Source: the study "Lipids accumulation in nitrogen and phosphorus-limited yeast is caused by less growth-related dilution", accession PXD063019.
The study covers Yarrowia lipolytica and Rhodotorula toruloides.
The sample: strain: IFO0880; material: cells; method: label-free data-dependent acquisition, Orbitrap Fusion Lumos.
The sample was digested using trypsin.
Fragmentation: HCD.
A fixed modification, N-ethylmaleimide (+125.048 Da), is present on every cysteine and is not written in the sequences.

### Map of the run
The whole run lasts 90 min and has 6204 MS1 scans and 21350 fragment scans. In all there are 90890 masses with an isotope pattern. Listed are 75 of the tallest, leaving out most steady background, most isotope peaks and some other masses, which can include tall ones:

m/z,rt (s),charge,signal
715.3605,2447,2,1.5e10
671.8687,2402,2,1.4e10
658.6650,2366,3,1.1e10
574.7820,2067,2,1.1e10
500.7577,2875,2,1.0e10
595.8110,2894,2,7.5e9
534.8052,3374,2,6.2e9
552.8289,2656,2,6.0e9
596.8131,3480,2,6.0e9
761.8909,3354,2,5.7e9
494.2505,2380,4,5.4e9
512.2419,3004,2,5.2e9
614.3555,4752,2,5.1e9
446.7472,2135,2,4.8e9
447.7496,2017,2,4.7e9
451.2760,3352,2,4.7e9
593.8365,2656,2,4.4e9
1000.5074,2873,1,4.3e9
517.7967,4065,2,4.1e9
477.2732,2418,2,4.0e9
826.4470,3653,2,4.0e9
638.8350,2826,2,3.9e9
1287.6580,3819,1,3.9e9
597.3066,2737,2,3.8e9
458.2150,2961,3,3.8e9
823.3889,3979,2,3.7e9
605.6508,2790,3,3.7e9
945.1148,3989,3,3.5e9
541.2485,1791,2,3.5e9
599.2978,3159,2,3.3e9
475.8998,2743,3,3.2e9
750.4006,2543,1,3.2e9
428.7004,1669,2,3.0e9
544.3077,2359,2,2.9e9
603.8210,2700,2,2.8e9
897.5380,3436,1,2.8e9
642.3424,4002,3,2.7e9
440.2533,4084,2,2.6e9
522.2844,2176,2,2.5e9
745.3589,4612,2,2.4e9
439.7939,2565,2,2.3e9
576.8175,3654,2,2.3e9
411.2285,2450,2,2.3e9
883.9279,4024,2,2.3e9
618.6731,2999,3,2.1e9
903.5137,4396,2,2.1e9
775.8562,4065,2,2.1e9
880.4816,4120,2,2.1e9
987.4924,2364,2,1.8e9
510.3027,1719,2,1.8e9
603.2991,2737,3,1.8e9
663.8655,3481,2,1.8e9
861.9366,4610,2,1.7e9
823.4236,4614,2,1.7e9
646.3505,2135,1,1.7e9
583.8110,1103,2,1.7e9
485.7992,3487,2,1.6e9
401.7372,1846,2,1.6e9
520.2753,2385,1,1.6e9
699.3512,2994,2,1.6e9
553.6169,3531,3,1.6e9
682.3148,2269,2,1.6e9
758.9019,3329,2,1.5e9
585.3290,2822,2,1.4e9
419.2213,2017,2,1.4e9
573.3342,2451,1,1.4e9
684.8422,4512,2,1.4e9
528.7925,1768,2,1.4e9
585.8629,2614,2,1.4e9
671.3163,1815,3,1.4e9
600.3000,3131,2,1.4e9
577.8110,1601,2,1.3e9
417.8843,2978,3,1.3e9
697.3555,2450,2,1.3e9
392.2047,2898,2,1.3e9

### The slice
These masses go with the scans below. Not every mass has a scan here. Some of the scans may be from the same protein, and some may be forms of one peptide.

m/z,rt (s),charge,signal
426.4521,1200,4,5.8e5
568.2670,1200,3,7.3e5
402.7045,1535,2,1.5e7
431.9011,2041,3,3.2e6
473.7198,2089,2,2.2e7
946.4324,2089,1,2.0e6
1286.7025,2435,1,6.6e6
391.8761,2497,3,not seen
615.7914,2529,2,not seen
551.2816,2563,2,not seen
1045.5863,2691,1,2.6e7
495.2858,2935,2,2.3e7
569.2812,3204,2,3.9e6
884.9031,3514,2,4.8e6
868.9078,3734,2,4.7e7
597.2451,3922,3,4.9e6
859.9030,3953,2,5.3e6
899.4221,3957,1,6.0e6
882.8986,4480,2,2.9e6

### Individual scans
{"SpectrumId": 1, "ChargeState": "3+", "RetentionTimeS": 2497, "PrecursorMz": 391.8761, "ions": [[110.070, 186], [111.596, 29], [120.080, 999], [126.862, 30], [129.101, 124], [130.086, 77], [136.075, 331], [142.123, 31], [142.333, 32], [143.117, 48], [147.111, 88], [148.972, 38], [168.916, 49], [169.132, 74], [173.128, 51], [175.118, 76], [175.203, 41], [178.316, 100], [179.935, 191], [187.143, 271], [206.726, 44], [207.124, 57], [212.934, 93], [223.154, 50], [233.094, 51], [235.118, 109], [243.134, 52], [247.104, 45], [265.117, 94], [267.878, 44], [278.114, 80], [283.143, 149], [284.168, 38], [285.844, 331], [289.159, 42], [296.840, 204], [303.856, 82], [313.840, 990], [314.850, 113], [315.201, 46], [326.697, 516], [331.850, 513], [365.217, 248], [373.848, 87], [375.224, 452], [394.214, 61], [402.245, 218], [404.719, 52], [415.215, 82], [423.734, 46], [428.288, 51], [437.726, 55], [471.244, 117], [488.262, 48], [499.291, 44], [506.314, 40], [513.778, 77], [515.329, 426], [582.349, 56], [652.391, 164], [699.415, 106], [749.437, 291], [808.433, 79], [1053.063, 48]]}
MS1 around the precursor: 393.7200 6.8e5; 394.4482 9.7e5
Fragment ions:
y1: 175.118
y2: 289.159
y3: 402.245
y4: 515.329
y5: 652.391
y5(2+): 326.697
y6: 749.437
y6(2+): 375.224
y8(2+): 513.778
y7-NH3(2+): 423.734
a2: 283.143
PH-CO internal: 207.124
PH internal: 235.118
YN internal: 278.114
imm. H: 110.070
imm. F: 120.080
imm. Y: 136.075
Top hit: FYNPHILNR - high

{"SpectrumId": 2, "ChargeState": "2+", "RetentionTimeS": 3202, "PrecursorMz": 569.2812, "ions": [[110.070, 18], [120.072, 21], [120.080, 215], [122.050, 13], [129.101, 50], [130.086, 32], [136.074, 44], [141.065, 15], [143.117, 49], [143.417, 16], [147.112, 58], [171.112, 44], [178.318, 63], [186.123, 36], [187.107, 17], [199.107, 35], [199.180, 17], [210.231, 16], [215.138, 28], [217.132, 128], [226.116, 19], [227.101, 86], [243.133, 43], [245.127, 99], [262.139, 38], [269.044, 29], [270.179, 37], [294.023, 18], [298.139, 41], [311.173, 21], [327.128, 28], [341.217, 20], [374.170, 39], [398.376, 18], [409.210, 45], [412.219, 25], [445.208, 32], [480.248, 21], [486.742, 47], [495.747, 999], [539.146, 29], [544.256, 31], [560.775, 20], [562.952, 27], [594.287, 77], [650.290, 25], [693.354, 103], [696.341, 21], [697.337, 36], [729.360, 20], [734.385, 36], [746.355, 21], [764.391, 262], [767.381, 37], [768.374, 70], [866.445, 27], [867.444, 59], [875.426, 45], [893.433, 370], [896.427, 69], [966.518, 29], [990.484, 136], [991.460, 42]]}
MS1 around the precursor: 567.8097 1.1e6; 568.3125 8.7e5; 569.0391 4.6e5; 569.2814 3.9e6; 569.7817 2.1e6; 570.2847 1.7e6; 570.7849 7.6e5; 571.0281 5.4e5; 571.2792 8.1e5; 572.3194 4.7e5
Fragment ions:
y1: 147.112
y2: 262.139
y3: 409.210
y4: 480.248
y5: 594.287
y6: 693.354
y7: 764.391
y8: 893.433
y9: 990.484
y9(2+): 495.747
b2: 245.127
b3: 374.170
b4: 445.208
b7: 729.360
b9: 991.460
y1-H2O: 129.101
y1-NH3: 130.086
y8-H2O: 875.426
y9-H2O(2+): 486.742
a2: 217.132
AV-CO internal: 143.117
AV internal: 171.112
PE-CO internal: 199.107
PE internal: 227.101
PEA internal: 298.139
imm. F: 120.080
Top hit: FPEAVNAFDK - high

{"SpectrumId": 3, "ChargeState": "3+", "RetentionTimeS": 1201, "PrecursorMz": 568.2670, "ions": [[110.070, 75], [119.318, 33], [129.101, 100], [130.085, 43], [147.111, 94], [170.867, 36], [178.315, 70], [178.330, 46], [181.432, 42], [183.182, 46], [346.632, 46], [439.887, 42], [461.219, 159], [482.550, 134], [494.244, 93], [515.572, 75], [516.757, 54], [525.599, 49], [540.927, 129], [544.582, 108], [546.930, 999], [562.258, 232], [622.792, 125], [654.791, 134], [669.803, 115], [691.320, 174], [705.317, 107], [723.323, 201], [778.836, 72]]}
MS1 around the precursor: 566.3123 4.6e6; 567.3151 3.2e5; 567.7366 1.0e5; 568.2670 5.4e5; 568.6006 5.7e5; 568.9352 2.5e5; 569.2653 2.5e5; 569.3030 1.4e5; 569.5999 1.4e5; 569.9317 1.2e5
Fragment ions:
y1: 147.111
y9(2+): 516.757
y11(2+): 654.791
y12(2+): 723.323
y12(3+): 482.550
y13(3+): 515.572
y14(3+): 544.582
b12(2+): 669.803
b13(2+): 705.317
b14(2+): 778.836
y1-H2O: 129.101
y1-NH3: 130.085
y11-CH4SO(2+): 622.792
y12-CH4SO(2+): 691.320
precursor-CH4SO(3+): 546.930
precursor-H2O(3+): 562.258
imm. H: 110.070
Top hit: ASVHM(ox)ELGRPEDAM(ox)K - fairly high

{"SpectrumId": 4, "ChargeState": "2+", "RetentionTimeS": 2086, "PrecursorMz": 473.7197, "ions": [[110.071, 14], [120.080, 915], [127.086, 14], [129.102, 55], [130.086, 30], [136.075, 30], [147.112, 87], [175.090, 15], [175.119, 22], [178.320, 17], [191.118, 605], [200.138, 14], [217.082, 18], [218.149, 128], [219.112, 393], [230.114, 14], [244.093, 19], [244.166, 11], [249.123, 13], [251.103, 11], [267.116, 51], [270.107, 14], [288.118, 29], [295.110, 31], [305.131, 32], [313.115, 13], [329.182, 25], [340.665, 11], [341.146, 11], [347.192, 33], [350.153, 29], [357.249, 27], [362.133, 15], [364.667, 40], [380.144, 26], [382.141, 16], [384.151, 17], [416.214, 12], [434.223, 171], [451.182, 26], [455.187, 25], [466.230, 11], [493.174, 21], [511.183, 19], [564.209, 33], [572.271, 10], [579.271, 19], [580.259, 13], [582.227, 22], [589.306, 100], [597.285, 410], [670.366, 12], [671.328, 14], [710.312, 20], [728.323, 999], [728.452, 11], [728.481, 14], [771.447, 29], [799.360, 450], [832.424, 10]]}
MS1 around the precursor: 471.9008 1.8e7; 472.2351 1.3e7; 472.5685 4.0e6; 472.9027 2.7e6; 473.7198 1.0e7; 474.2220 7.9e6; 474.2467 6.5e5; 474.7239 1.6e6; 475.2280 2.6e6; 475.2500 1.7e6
Fragment ions:
y1: 147.112
y2: 218.149
y3: 347.192
y4: 434.223
y5: 597.285
y6: 728.323
y6(2+): 364.667
y7: 799.360
b2: 219.112
b3: 350.153
y1-H2O: 129.102
y1-NH3: 130.086
y2-H2O: 200.138
y3-H2O: 329.182
y4-H2O: 416.214
y5-H2O: 579.271
y5-NH3: 580.259
y6-H2O: 710.312
a2: 191.118
SE internal: 217.082
YS internal: 251.103
MY-CO internal: 267.116
SEA-H2O internal: 270.107
SEA internal: 288.118
MY internal: 295.110
YSE-H2O internal: 362.133
YSE internal: 380.144
MYS internal: 382.141
YSEA internal: 451.182
MYSE internal: 511.183
imm. F: 120.080
imm. Y: 136.075
Top hit: FAMYSEAK - high

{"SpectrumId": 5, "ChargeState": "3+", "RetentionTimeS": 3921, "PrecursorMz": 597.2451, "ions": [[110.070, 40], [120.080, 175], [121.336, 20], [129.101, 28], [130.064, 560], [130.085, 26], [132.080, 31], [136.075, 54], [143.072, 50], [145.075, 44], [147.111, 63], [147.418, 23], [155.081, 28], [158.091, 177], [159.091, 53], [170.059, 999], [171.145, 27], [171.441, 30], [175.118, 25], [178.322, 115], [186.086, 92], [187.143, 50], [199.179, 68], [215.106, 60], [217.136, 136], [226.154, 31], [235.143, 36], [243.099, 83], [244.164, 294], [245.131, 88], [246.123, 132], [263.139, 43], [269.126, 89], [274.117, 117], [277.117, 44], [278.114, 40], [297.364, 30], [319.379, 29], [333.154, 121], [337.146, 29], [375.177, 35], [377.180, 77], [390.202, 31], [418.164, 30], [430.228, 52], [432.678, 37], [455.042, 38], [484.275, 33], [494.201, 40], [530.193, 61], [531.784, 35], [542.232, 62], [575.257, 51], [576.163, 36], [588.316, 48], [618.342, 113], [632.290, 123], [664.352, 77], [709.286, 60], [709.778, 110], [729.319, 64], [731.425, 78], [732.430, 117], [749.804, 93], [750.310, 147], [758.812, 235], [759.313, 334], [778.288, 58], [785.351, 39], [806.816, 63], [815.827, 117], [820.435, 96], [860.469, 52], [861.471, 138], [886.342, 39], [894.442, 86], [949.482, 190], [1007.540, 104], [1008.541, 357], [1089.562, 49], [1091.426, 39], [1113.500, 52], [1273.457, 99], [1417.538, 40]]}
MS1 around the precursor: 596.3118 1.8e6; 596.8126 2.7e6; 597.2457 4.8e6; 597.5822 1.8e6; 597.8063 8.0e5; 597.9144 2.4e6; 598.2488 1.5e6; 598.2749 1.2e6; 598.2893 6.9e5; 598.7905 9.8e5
Fragment ions:
y1: 147.111
y2: 244.164
y4: 430.228
y6: 632.290
y13(2+): 709.286
y14(2+): 758.812
b2: 274.117
b13: 1417.538
y1-H2O: 129.101
y1-NH3: 130.085
y2-H2O: 226.154
y14-H2O(2+): 749.804
y14-NH3(2+): 750.310
a2: 246.123
imm. Y: 136.075
imm. W: 159.091
y14(2+) 13C: 759.313
Top hit: SWVYNVAADVSDGEPK plus an iron(III) ion in place of three protons (+52.911 Da), site not determined - low

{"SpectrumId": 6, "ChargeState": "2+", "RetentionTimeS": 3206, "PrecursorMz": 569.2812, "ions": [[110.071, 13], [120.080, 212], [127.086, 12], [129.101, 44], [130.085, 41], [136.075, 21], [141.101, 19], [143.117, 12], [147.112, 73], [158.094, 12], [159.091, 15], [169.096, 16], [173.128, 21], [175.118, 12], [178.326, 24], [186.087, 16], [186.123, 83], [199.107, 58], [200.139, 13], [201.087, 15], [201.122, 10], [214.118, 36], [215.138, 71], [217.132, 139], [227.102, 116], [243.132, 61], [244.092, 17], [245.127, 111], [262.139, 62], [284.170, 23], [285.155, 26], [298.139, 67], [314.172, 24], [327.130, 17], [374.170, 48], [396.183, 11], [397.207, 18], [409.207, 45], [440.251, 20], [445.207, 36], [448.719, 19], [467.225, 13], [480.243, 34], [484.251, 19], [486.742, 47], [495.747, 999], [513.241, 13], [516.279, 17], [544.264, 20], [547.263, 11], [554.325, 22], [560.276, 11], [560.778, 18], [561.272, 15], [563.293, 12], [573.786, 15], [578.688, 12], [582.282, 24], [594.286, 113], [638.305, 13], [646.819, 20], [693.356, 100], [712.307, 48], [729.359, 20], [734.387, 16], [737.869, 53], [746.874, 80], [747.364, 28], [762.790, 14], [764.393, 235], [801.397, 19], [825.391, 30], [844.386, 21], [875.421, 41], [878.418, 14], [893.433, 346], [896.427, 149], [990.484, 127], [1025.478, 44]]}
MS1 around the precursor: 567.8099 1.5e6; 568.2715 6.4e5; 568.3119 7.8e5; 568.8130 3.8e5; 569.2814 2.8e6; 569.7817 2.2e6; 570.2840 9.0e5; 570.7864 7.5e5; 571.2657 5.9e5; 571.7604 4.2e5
The same precursor as scan 2 and at about the same time. The peaks in common include scan 2's y3, y4, y5, y6, y7, y8, y9 and y9(2+).
Fragment ions:
y1: 147.112
y2: 262.139
y3: 409.207
y4: 480.243
y5: 594.286
y6: 693.356
y7: 764.393
y8: 893.433
y9: 990.484
y9(2+): 495.747
b2: 245.127
b3: 374.170
b4: 445.207
b7: 729.359
y1-H2O: 129.101
y1-NH3: 130.085
y7-NH3: 747.364
y8-H2O: 875.421
y9-H2O(2+): 486.742
a2: 217.132
precursor-H2O(2+): 560.276
NA internal: 186.087
VN-CO internal: 186.123
PE-CO internal: 199.107
EA internal: 201.087
VN internal: 214.118
PE internal: 227.102
AVN internal: 285.155
PEA internal: 298.139
PEAV internal: 397.207
PEAVNA internal: 582.282
imm. F: 120.080
Top hit: FPEAVNAFDK - high

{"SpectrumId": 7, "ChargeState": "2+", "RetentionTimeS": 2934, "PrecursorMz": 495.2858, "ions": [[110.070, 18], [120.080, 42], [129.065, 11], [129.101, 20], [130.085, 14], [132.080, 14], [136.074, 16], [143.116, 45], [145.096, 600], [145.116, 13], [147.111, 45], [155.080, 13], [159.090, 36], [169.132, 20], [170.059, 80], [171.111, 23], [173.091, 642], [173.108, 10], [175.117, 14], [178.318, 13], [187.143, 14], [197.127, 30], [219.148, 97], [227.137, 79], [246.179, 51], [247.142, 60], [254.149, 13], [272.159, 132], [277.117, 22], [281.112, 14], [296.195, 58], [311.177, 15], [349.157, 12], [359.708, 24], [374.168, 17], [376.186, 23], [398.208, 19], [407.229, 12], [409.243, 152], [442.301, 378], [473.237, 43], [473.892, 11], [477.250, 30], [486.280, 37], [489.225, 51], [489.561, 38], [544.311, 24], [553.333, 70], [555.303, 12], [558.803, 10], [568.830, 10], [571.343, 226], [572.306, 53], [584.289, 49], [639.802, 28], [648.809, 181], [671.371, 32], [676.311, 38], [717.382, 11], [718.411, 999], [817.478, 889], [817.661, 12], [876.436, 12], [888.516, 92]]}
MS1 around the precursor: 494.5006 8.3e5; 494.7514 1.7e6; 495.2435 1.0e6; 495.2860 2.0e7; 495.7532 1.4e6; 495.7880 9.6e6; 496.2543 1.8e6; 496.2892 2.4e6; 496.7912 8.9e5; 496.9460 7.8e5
Fragment ions:
y1: 147.111
y2: 246.179
y4: 442.301
y5: 571.343
y6: 718.411
y6(2+): 359.708
y7: 817.478
y7(2+): 409.243
y8: 888.516
b2: 173.091
b3: 272.159
y1-H2O: 129.101
y1-NH3: 130.085
y5-H2O: 553.333
b2-H2O: 155.080
b3-H2O: 254.149
a2: 145.096
precursor-H2O(2+): 486.280
AV-CO internal: 143.116
PV-CO internal: 169.132
AV internal: 171.111
PV internal: 197.127
VF-CO internal: 219.148
VF internal: 247.142
FE internal: 277.117
PVV internal: 296.195
FEP internal: 374.168
VFE internal: 376.186
VFEP internal: 473.237
imm. F: 120.080
Top hit: TAVFEPVVK - high

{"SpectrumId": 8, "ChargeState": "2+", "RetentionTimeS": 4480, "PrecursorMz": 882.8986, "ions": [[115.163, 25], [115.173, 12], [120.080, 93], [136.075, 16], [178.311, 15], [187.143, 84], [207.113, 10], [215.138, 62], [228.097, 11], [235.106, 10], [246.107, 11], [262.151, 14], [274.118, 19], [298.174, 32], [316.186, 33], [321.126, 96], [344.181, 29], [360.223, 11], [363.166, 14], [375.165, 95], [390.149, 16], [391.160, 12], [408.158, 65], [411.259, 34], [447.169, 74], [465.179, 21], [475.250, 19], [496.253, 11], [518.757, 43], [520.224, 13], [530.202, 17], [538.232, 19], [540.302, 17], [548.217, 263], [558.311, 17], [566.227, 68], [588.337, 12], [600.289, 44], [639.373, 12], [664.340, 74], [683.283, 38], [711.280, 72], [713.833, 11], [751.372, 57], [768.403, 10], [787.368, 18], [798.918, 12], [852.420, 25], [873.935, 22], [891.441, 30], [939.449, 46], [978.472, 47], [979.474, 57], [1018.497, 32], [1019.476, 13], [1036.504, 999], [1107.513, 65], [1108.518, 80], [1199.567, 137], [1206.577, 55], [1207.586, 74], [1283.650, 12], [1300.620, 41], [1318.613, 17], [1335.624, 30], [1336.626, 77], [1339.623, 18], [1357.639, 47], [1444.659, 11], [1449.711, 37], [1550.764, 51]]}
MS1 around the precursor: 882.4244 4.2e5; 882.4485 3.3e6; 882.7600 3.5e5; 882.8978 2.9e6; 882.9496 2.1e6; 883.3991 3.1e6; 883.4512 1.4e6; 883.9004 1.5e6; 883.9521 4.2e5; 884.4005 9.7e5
Fragment ions:
y2: 262.151
y4: 496.253
y6: 664.340
y7: 751.372
y8: 852.420
y9: 939.449
y10: 1036.504
y10(2+): 518.757
y11: 1199.567
y11(2+): 600.289
y12: 1300.620
y13: 1357.639
y14: 1444.659
b2: 321.126
b3: 408.158
b4: 465.179
b5: 566.227
y10-H2O: 1018.497
y10-NH3: 1019.476
y13-H2O: 1339.623
y14-H2O(2+): 713.833
y15-H2O(2+): 787.368
b3-H2O: 390.149
b4-H2O: 447.169
b5-H2O: 548.217
b6-H2O: 711.280
a5: 538.232
FS-CO internal: 207.113
SGT-H2O internal: 228.097
FS internal: 235.106
SGT internal: 246.107
imm. F: 120.080
imm. Y: 136.075
Top hit: (ac)-MFSGTYPSTSPASFSR - high

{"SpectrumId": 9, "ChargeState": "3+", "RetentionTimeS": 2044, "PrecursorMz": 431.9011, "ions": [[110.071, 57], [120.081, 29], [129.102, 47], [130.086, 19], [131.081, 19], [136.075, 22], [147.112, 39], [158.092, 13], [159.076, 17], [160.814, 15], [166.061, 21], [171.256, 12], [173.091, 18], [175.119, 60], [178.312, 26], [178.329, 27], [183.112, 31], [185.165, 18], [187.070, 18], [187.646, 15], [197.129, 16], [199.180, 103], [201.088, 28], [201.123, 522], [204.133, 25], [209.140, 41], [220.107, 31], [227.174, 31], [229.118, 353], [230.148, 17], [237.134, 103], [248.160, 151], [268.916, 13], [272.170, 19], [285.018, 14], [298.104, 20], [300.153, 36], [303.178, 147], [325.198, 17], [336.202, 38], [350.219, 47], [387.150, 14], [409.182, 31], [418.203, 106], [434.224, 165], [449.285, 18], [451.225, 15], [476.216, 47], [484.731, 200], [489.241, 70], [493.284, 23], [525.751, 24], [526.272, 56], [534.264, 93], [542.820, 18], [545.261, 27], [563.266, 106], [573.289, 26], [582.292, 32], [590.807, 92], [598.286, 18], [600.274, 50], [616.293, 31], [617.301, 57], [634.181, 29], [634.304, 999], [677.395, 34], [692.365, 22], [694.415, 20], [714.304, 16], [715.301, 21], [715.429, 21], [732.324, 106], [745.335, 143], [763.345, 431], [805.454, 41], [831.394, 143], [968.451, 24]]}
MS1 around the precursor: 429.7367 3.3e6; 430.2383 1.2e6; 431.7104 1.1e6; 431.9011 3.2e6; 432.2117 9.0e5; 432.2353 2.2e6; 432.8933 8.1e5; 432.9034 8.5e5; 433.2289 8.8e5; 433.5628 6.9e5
Fragment ions:
y1: 175.119
y3: 303.178
y4: 418.203
y5: 489.241
y6: 617.301
y7: 732.324
y8: 831.394
y9: 968.451
y9(2+): 484.731
y10(2+): 534.264
y11(2+): 590.807
b2: 227.174
b6: 677.395
b7: 805.454
y1-NH3: 158.092
y6-NH3: 600.274
y7-NH3: 715.301
y9-NH3(2+): 476.216
y10-NH3(2+): 525.751
y11-NH3(2+): 582.292
a2: 199.180
VHV internal: 336.202
LVH internal: 350.219
LVHV internal: 449.285
imm. H: 110.071
Top hit: ILVHVDQADGAR - high

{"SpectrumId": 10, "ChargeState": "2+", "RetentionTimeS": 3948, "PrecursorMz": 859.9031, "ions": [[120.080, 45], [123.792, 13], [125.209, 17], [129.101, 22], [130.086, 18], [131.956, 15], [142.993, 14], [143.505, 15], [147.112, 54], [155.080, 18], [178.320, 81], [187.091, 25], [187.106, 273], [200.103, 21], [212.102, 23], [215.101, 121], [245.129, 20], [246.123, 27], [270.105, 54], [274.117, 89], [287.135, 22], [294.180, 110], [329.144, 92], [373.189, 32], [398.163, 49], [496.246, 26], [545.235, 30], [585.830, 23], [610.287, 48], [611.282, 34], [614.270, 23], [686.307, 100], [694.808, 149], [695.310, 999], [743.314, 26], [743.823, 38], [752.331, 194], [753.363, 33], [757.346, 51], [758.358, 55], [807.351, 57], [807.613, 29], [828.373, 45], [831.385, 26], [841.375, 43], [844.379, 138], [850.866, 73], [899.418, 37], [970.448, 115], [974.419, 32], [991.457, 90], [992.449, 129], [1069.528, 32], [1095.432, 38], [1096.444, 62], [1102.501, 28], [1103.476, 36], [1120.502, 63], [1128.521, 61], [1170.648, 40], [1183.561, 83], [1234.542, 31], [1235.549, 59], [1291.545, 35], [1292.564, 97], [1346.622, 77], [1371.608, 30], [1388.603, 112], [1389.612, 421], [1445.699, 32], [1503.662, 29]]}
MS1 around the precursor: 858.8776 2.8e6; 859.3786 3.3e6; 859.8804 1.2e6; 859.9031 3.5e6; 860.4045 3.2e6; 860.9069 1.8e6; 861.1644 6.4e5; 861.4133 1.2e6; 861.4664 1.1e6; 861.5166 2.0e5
Fragment ions:
y1: 147.112
y6: 614.270
y8: 828.373
y9: 899.418
y10: 970.448
y11: 1069.528
y12: 1183.561
y14: 1445.699
b2: 274.117
b3: 373.189
b13: 1346.622
y1-H2O: 129.101
y1-NH3: 130.086
a2: 246.123
Top hit: SWVYNVAADVSD(-h2o)GEPK - very low; alternatively SWVYNVAADVS(-h2o)DGEPK - very low; alternatively SWVYNVAADVSDGE(-h2o)PK - very low
These differ only in where the modification sits.

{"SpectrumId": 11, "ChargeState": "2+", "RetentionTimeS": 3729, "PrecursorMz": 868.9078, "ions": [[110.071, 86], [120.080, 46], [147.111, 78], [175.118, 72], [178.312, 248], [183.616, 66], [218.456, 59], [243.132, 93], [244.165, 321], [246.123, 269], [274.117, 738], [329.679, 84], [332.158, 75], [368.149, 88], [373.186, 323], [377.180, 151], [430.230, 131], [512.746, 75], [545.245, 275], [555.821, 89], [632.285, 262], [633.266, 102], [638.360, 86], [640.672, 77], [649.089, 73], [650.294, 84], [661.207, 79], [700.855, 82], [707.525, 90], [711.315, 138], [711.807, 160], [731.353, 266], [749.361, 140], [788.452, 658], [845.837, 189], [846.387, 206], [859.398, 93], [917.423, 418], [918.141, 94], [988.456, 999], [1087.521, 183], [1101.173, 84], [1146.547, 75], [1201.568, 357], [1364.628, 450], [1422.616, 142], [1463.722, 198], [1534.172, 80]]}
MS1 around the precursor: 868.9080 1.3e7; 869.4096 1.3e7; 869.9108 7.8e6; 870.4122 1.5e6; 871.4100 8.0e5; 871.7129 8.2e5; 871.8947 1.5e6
Fragment ions:
y1: 147.111
y2: 244.165
y4: 430.230
y6: 632.285
y7: 731.353
y8: 846.387
y9: 917.423
y10: 988.456
y11: 1087.521
y12: 1201.568
y14: 1463.722
b2: 274.117
b3: 373.186
b5: 650.294
b6: 749.361
b13: 1364.628
b5-NH3: 633.266
a2: 246.123
VYN internal: 377.180
Top hit: SWVYNVAADVSDGEPK - high

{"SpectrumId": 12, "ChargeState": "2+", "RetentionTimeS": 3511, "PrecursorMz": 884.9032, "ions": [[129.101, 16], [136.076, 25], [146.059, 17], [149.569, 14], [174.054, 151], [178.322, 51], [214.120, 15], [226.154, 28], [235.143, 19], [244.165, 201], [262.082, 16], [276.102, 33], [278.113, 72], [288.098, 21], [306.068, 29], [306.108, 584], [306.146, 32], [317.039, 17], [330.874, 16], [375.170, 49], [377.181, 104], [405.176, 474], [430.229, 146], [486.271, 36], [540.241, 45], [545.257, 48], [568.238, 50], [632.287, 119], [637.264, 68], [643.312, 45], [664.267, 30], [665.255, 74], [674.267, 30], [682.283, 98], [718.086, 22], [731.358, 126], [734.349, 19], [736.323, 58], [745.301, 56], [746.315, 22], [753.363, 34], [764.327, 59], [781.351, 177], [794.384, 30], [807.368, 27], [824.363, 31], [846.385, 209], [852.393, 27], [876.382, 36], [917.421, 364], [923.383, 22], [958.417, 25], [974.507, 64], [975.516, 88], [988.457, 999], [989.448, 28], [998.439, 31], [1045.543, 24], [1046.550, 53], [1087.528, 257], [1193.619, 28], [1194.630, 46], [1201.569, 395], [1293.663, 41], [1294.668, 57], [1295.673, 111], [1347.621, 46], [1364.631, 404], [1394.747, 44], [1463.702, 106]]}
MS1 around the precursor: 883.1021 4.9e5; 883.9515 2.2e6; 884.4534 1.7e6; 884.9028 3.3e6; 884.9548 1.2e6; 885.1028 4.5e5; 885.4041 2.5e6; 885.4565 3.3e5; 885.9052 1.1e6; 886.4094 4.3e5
Against scan 11, this peptide measures about 31.99 Da heavier. The peaks in common include that scan's y6, y7, y8, y9, y10, y11, y12 and y14. Moved by the same mass: that scan's b2 to 306.108, b3 to 405.176, b5 to 682.283, b6 to 781.351.
Fragment ions:
y2: 244.165
y4: 430.229
y5: 545.257
y6: 632.287
y7: 731.358
y8: 846.385
y9: 917.421
y10: 988.457
y11: 1087.528
y12: 1201.569
y13: 1364.631
y14: 1463.702
b2: 306.108
b3: 405.176
b4: 568.238
b5: 682.283
b6: 781.351
b7: 852.393
y1-H2O: 129.101
y2-H2O: 226.154
b2-H2O: 288.098
b5-H2O: 664.267
b5-NH3: 665.255
b6-NH3: 764.327
a2: 278.113
a3: 377.181
NV internal: 214.120
imm. Y: 136.076
Top hit: SW(diox)VYNVAADVSDGEPK - fairly high

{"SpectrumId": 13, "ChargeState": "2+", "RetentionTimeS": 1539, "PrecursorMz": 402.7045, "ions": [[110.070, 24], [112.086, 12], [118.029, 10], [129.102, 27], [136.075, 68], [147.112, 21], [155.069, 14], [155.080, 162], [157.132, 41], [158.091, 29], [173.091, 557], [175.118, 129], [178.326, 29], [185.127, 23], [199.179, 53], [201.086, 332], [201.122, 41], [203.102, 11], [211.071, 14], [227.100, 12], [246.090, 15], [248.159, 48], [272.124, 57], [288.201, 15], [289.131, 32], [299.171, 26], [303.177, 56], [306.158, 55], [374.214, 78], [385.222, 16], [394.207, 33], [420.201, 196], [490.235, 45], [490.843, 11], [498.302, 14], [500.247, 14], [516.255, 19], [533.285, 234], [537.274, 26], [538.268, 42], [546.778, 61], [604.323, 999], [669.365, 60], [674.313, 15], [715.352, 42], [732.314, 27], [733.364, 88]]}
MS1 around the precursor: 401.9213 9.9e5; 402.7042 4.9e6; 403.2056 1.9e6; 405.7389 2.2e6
Fragment ions:
y1: 175.118
y2: 306.158
y3: 420.201
y4: 533.285
y5: 604.323
y6: 733.364
b2: 201.086
b3: 272.124
y1-NH3: 158.091
y2-NH3: 289.131
y4-NH3: 516.255
y6-H2O: 715.352
a2: 173.091
AL-CO internal: 157.132
AL internal: 185.127
NM internal: 246.090
ALN internal: 299.171
imm. R-NH3: 112.086
Top hit: AEALNMR - high

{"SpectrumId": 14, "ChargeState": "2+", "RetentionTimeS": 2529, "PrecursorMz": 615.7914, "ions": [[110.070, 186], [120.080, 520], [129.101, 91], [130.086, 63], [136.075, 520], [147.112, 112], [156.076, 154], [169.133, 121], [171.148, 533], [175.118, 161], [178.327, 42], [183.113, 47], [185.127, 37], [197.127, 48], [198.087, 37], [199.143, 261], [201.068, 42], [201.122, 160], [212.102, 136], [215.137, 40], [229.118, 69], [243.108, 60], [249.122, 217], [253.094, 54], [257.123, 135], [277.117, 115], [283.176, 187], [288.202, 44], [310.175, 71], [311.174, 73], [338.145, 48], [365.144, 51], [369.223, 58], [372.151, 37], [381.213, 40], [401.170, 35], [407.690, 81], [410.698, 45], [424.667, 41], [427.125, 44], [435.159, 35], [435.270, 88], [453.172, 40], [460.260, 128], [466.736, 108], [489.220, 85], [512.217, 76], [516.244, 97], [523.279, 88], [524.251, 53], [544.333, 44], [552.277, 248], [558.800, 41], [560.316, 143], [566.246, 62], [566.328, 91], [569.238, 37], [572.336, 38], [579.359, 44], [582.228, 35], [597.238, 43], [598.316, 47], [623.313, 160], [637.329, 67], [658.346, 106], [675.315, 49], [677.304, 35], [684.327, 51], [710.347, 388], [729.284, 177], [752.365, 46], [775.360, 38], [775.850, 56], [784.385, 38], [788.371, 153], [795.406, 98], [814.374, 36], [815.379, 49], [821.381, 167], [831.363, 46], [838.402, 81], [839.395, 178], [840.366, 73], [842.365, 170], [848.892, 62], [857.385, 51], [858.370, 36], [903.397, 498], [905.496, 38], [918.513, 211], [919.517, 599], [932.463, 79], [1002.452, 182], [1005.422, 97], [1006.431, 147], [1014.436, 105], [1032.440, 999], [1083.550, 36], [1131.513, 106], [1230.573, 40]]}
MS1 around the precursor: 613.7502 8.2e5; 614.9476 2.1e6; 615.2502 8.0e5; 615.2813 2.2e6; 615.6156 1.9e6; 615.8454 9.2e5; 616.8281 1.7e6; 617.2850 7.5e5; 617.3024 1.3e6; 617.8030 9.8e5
Fragment ions:
y1: 175.118
y2: 288.202
y5: 560.316
y6: 788.371
y7: 903.397
y8: 1032.440
y9: 1131.513
b2: 199.143
y8-H2O: 1014.436
b3-H2O: 310.175
a2: 171.148
precursor: 1230.573
Top hit: VVEDCSNALR - high
Likely interfering peptide: FEEAHDLYQSAGNAYK, 3+, precursor 614.95. Ions: y1 147.112, b2 277.117, y3 381.213, y5 552.277, y6 623.313, y7 710.347, b6 729.284, y8 838.402, b7 842.365

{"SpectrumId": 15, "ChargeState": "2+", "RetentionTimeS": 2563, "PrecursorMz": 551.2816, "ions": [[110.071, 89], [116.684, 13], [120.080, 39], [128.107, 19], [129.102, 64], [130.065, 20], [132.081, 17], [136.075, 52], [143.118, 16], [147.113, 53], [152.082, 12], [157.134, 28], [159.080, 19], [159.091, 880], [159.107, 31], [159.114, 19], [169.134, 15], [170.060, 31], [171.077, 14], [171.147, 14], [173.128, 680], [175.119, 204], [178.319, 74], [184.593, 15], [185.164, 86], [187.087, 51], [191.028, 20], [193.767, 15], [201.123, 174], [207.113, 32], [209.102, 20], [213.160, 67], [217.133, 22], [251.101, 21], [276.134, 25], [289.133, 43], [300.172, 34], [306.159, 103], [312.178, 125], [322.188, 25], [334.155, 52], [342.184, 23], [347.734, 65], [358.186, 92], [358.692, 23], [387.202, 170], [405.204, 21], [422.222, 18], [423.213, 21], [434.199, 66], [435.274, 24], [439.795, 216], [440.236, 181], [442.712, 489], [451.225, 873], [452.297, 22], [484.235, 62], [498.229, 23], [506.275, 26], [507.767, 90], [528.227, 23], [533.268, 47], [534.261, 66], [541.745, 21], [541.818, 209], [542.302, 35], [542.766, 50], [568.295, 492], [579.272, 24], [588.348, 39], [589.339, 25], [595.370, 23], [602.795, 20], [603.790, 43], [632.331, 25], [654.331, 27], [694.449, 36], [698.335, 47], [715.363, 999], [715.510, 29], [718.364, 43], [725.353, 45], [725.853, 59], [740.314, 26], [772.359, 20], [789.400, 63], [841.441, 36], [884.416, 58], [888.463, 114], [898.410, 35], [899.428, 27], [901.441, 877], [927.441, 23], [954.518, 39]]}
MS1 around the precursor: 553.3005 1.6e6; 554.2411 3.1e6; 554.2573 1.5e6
Fragment ions:
y1: 175.119
y2: 312.178
y3: 440.236
y4: 568.295
y5: 715.363
y5(2+): 358.186
y6: 901.441
y6(2+): 451.225
y7(2+): 507.767
b2: 201.123
b3: 387.202
b7: 927.441
y3-NH3: 423.213
y4-NH3(2+): 276.134
y5-NH3: 698.335
y6-NH3: 884.416
y6-NH3(2+): 442.712
a2: 173.128
precursor-NH3(2+): 542.766
LW internal: 300.172
WF-CO internal: 306.159
WF internal: 334.155
imm. H: 110.071
imm. F: 120.080
imm. W: 159.091
Top hit: SLWFQQHR - high

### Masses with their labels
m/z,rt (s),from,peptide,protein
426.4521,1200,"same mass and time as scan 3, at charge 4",ASVHM(ox)ELGRPEDAM(ox)K,BY PROTMAP: gi|342321232|gb|EGU13166.1| ADP/ATP carrier receptor [Rhodotorula glutinis ATCC 204091] (A0A0K3CQ54)
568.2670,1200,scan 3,ASVHM(ox)ELGRPEDAM(ox)K,BY PROTMAP: gi|342321232|gb|EGU13166.1| ADP/ATP carrier receptor [Rhodotorula glutinis ATCC 204091] (A0A0K3CQ54)
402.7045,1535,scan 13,AEALNMR,BY PROTMAP: gi|342321232|gb|EGU13166.1| ADP/ATP carrier receptor [Rhodotorula glutinis ATCC 204091] (A0A0K3CQ54)
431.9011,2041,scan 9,ILVHVDQADGAR,Protection of telomeres protein 1 ssDNA-binding domain-containing protein (A0A0K3CR14)
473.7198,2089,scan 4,FAMYSEAK,RHTO0S01e04874g1_1 (A0A061AEW4)
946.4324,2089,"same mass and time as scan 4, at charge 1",FAMYSEAK,RHTO0S01e04874g1_1 (A0A061AEW4)
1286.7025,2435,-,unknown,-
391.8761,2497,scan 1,FYNPHILNR,Protection of telomeres protein 1 ssDNA-binding domain-containing protein (A0A0K3CR14)
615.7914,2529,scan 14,VVEDCSNALR,BY PROTMAP: gi|342321232|gb|EGU13166.1| ADP/ATP carrier receptor [Rhodotorula glutinis ATCC 204091] (A0A0K3CQ54)
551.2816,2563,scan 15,SLWFQQHR,BY PROTMAP: gi|342321232|gb|EGU13166.1| ADP/ATP carrier receptor [Rhodotorula glutinis ATCC 204091] (A0A0K3CQ54)
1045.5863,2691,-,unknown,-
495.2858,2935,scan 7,TAVFEPVVK,Ran-specific GTPase-activating protein (A0A511K989)
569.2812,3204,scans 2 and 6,FPEAVNAFDK,BY PROTMAP: gi|342321232|gb|EGU13166.1| ADP/ATP carrier receptor [Rhodotorula glutinis ATCC 204091] (A0A0K3CQ54)
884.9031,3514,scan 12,SW(diox)VYNVAADVSDGEPK,Ran-specific GTPase-activating protein (A0A511K989)
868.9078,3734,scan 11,SWVYNVAADVSDGEPK,Ran-specific GTPase-activating protein (A0A511K989)
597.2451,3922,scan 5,SWVYNVAADVSDGEPK with an iron(III) ion in place of three protons (+52.911 Da) (unlocalised) (only a guess),"Ran-specific GTPase-activating protein (A0A511K989), if the peptide is right"
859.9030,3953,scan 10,SWVYNVAADVSD(-h2o)GEPK (only a guess),"Ran-specific GTPase-activating protein (A0A511K989), if the peptide is right"
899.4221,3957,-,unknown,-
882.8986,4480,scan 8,(ac)-MFSGTYPSTSPASFSR,RHTO0S01e04874g1_1 (A0A061AEW4)

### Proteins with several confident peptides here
- Scans 1 and 9: 2 peptides of Protection of telomeres protein 1 ssDNA-binding domain-containing protein (FGENESH: predicted gene_15.47, A0A0K3CR14). These scans cover residues 478-486 and 717-728 of its 813 residues.
- Scans 2, 3, 6, 13, 14 and 15: 5 peptides of BY PROTMAP: gi|342321232|gb|EGU13166.1| ADP/ATP carrier receptor [Rhodotorula glutinis ATCC 204091] (FGENESH: predicted gene_9.508, A0A0K3CQ54). These scans cover residues 16-23, 169-178, 317-323, 358-372 and 469-478 of its 837 residues.
- Scans 4 and 8: 2 peptides of RHTO0S01e04874g1_1 (RHTO0S_01e04874g, A0A061AEW4). These scans cover residues 1-16 and 158-165 of its 616 residues.
- Scans 7, 11 and 12: 2 peptides of Ran-specific GTPase-activating protein (Rt10032_c01g0061, A0A511K989). These scans cover residues 16-24 and 110-125 of its 257 residues. Scans 5 and 10 may belong here too.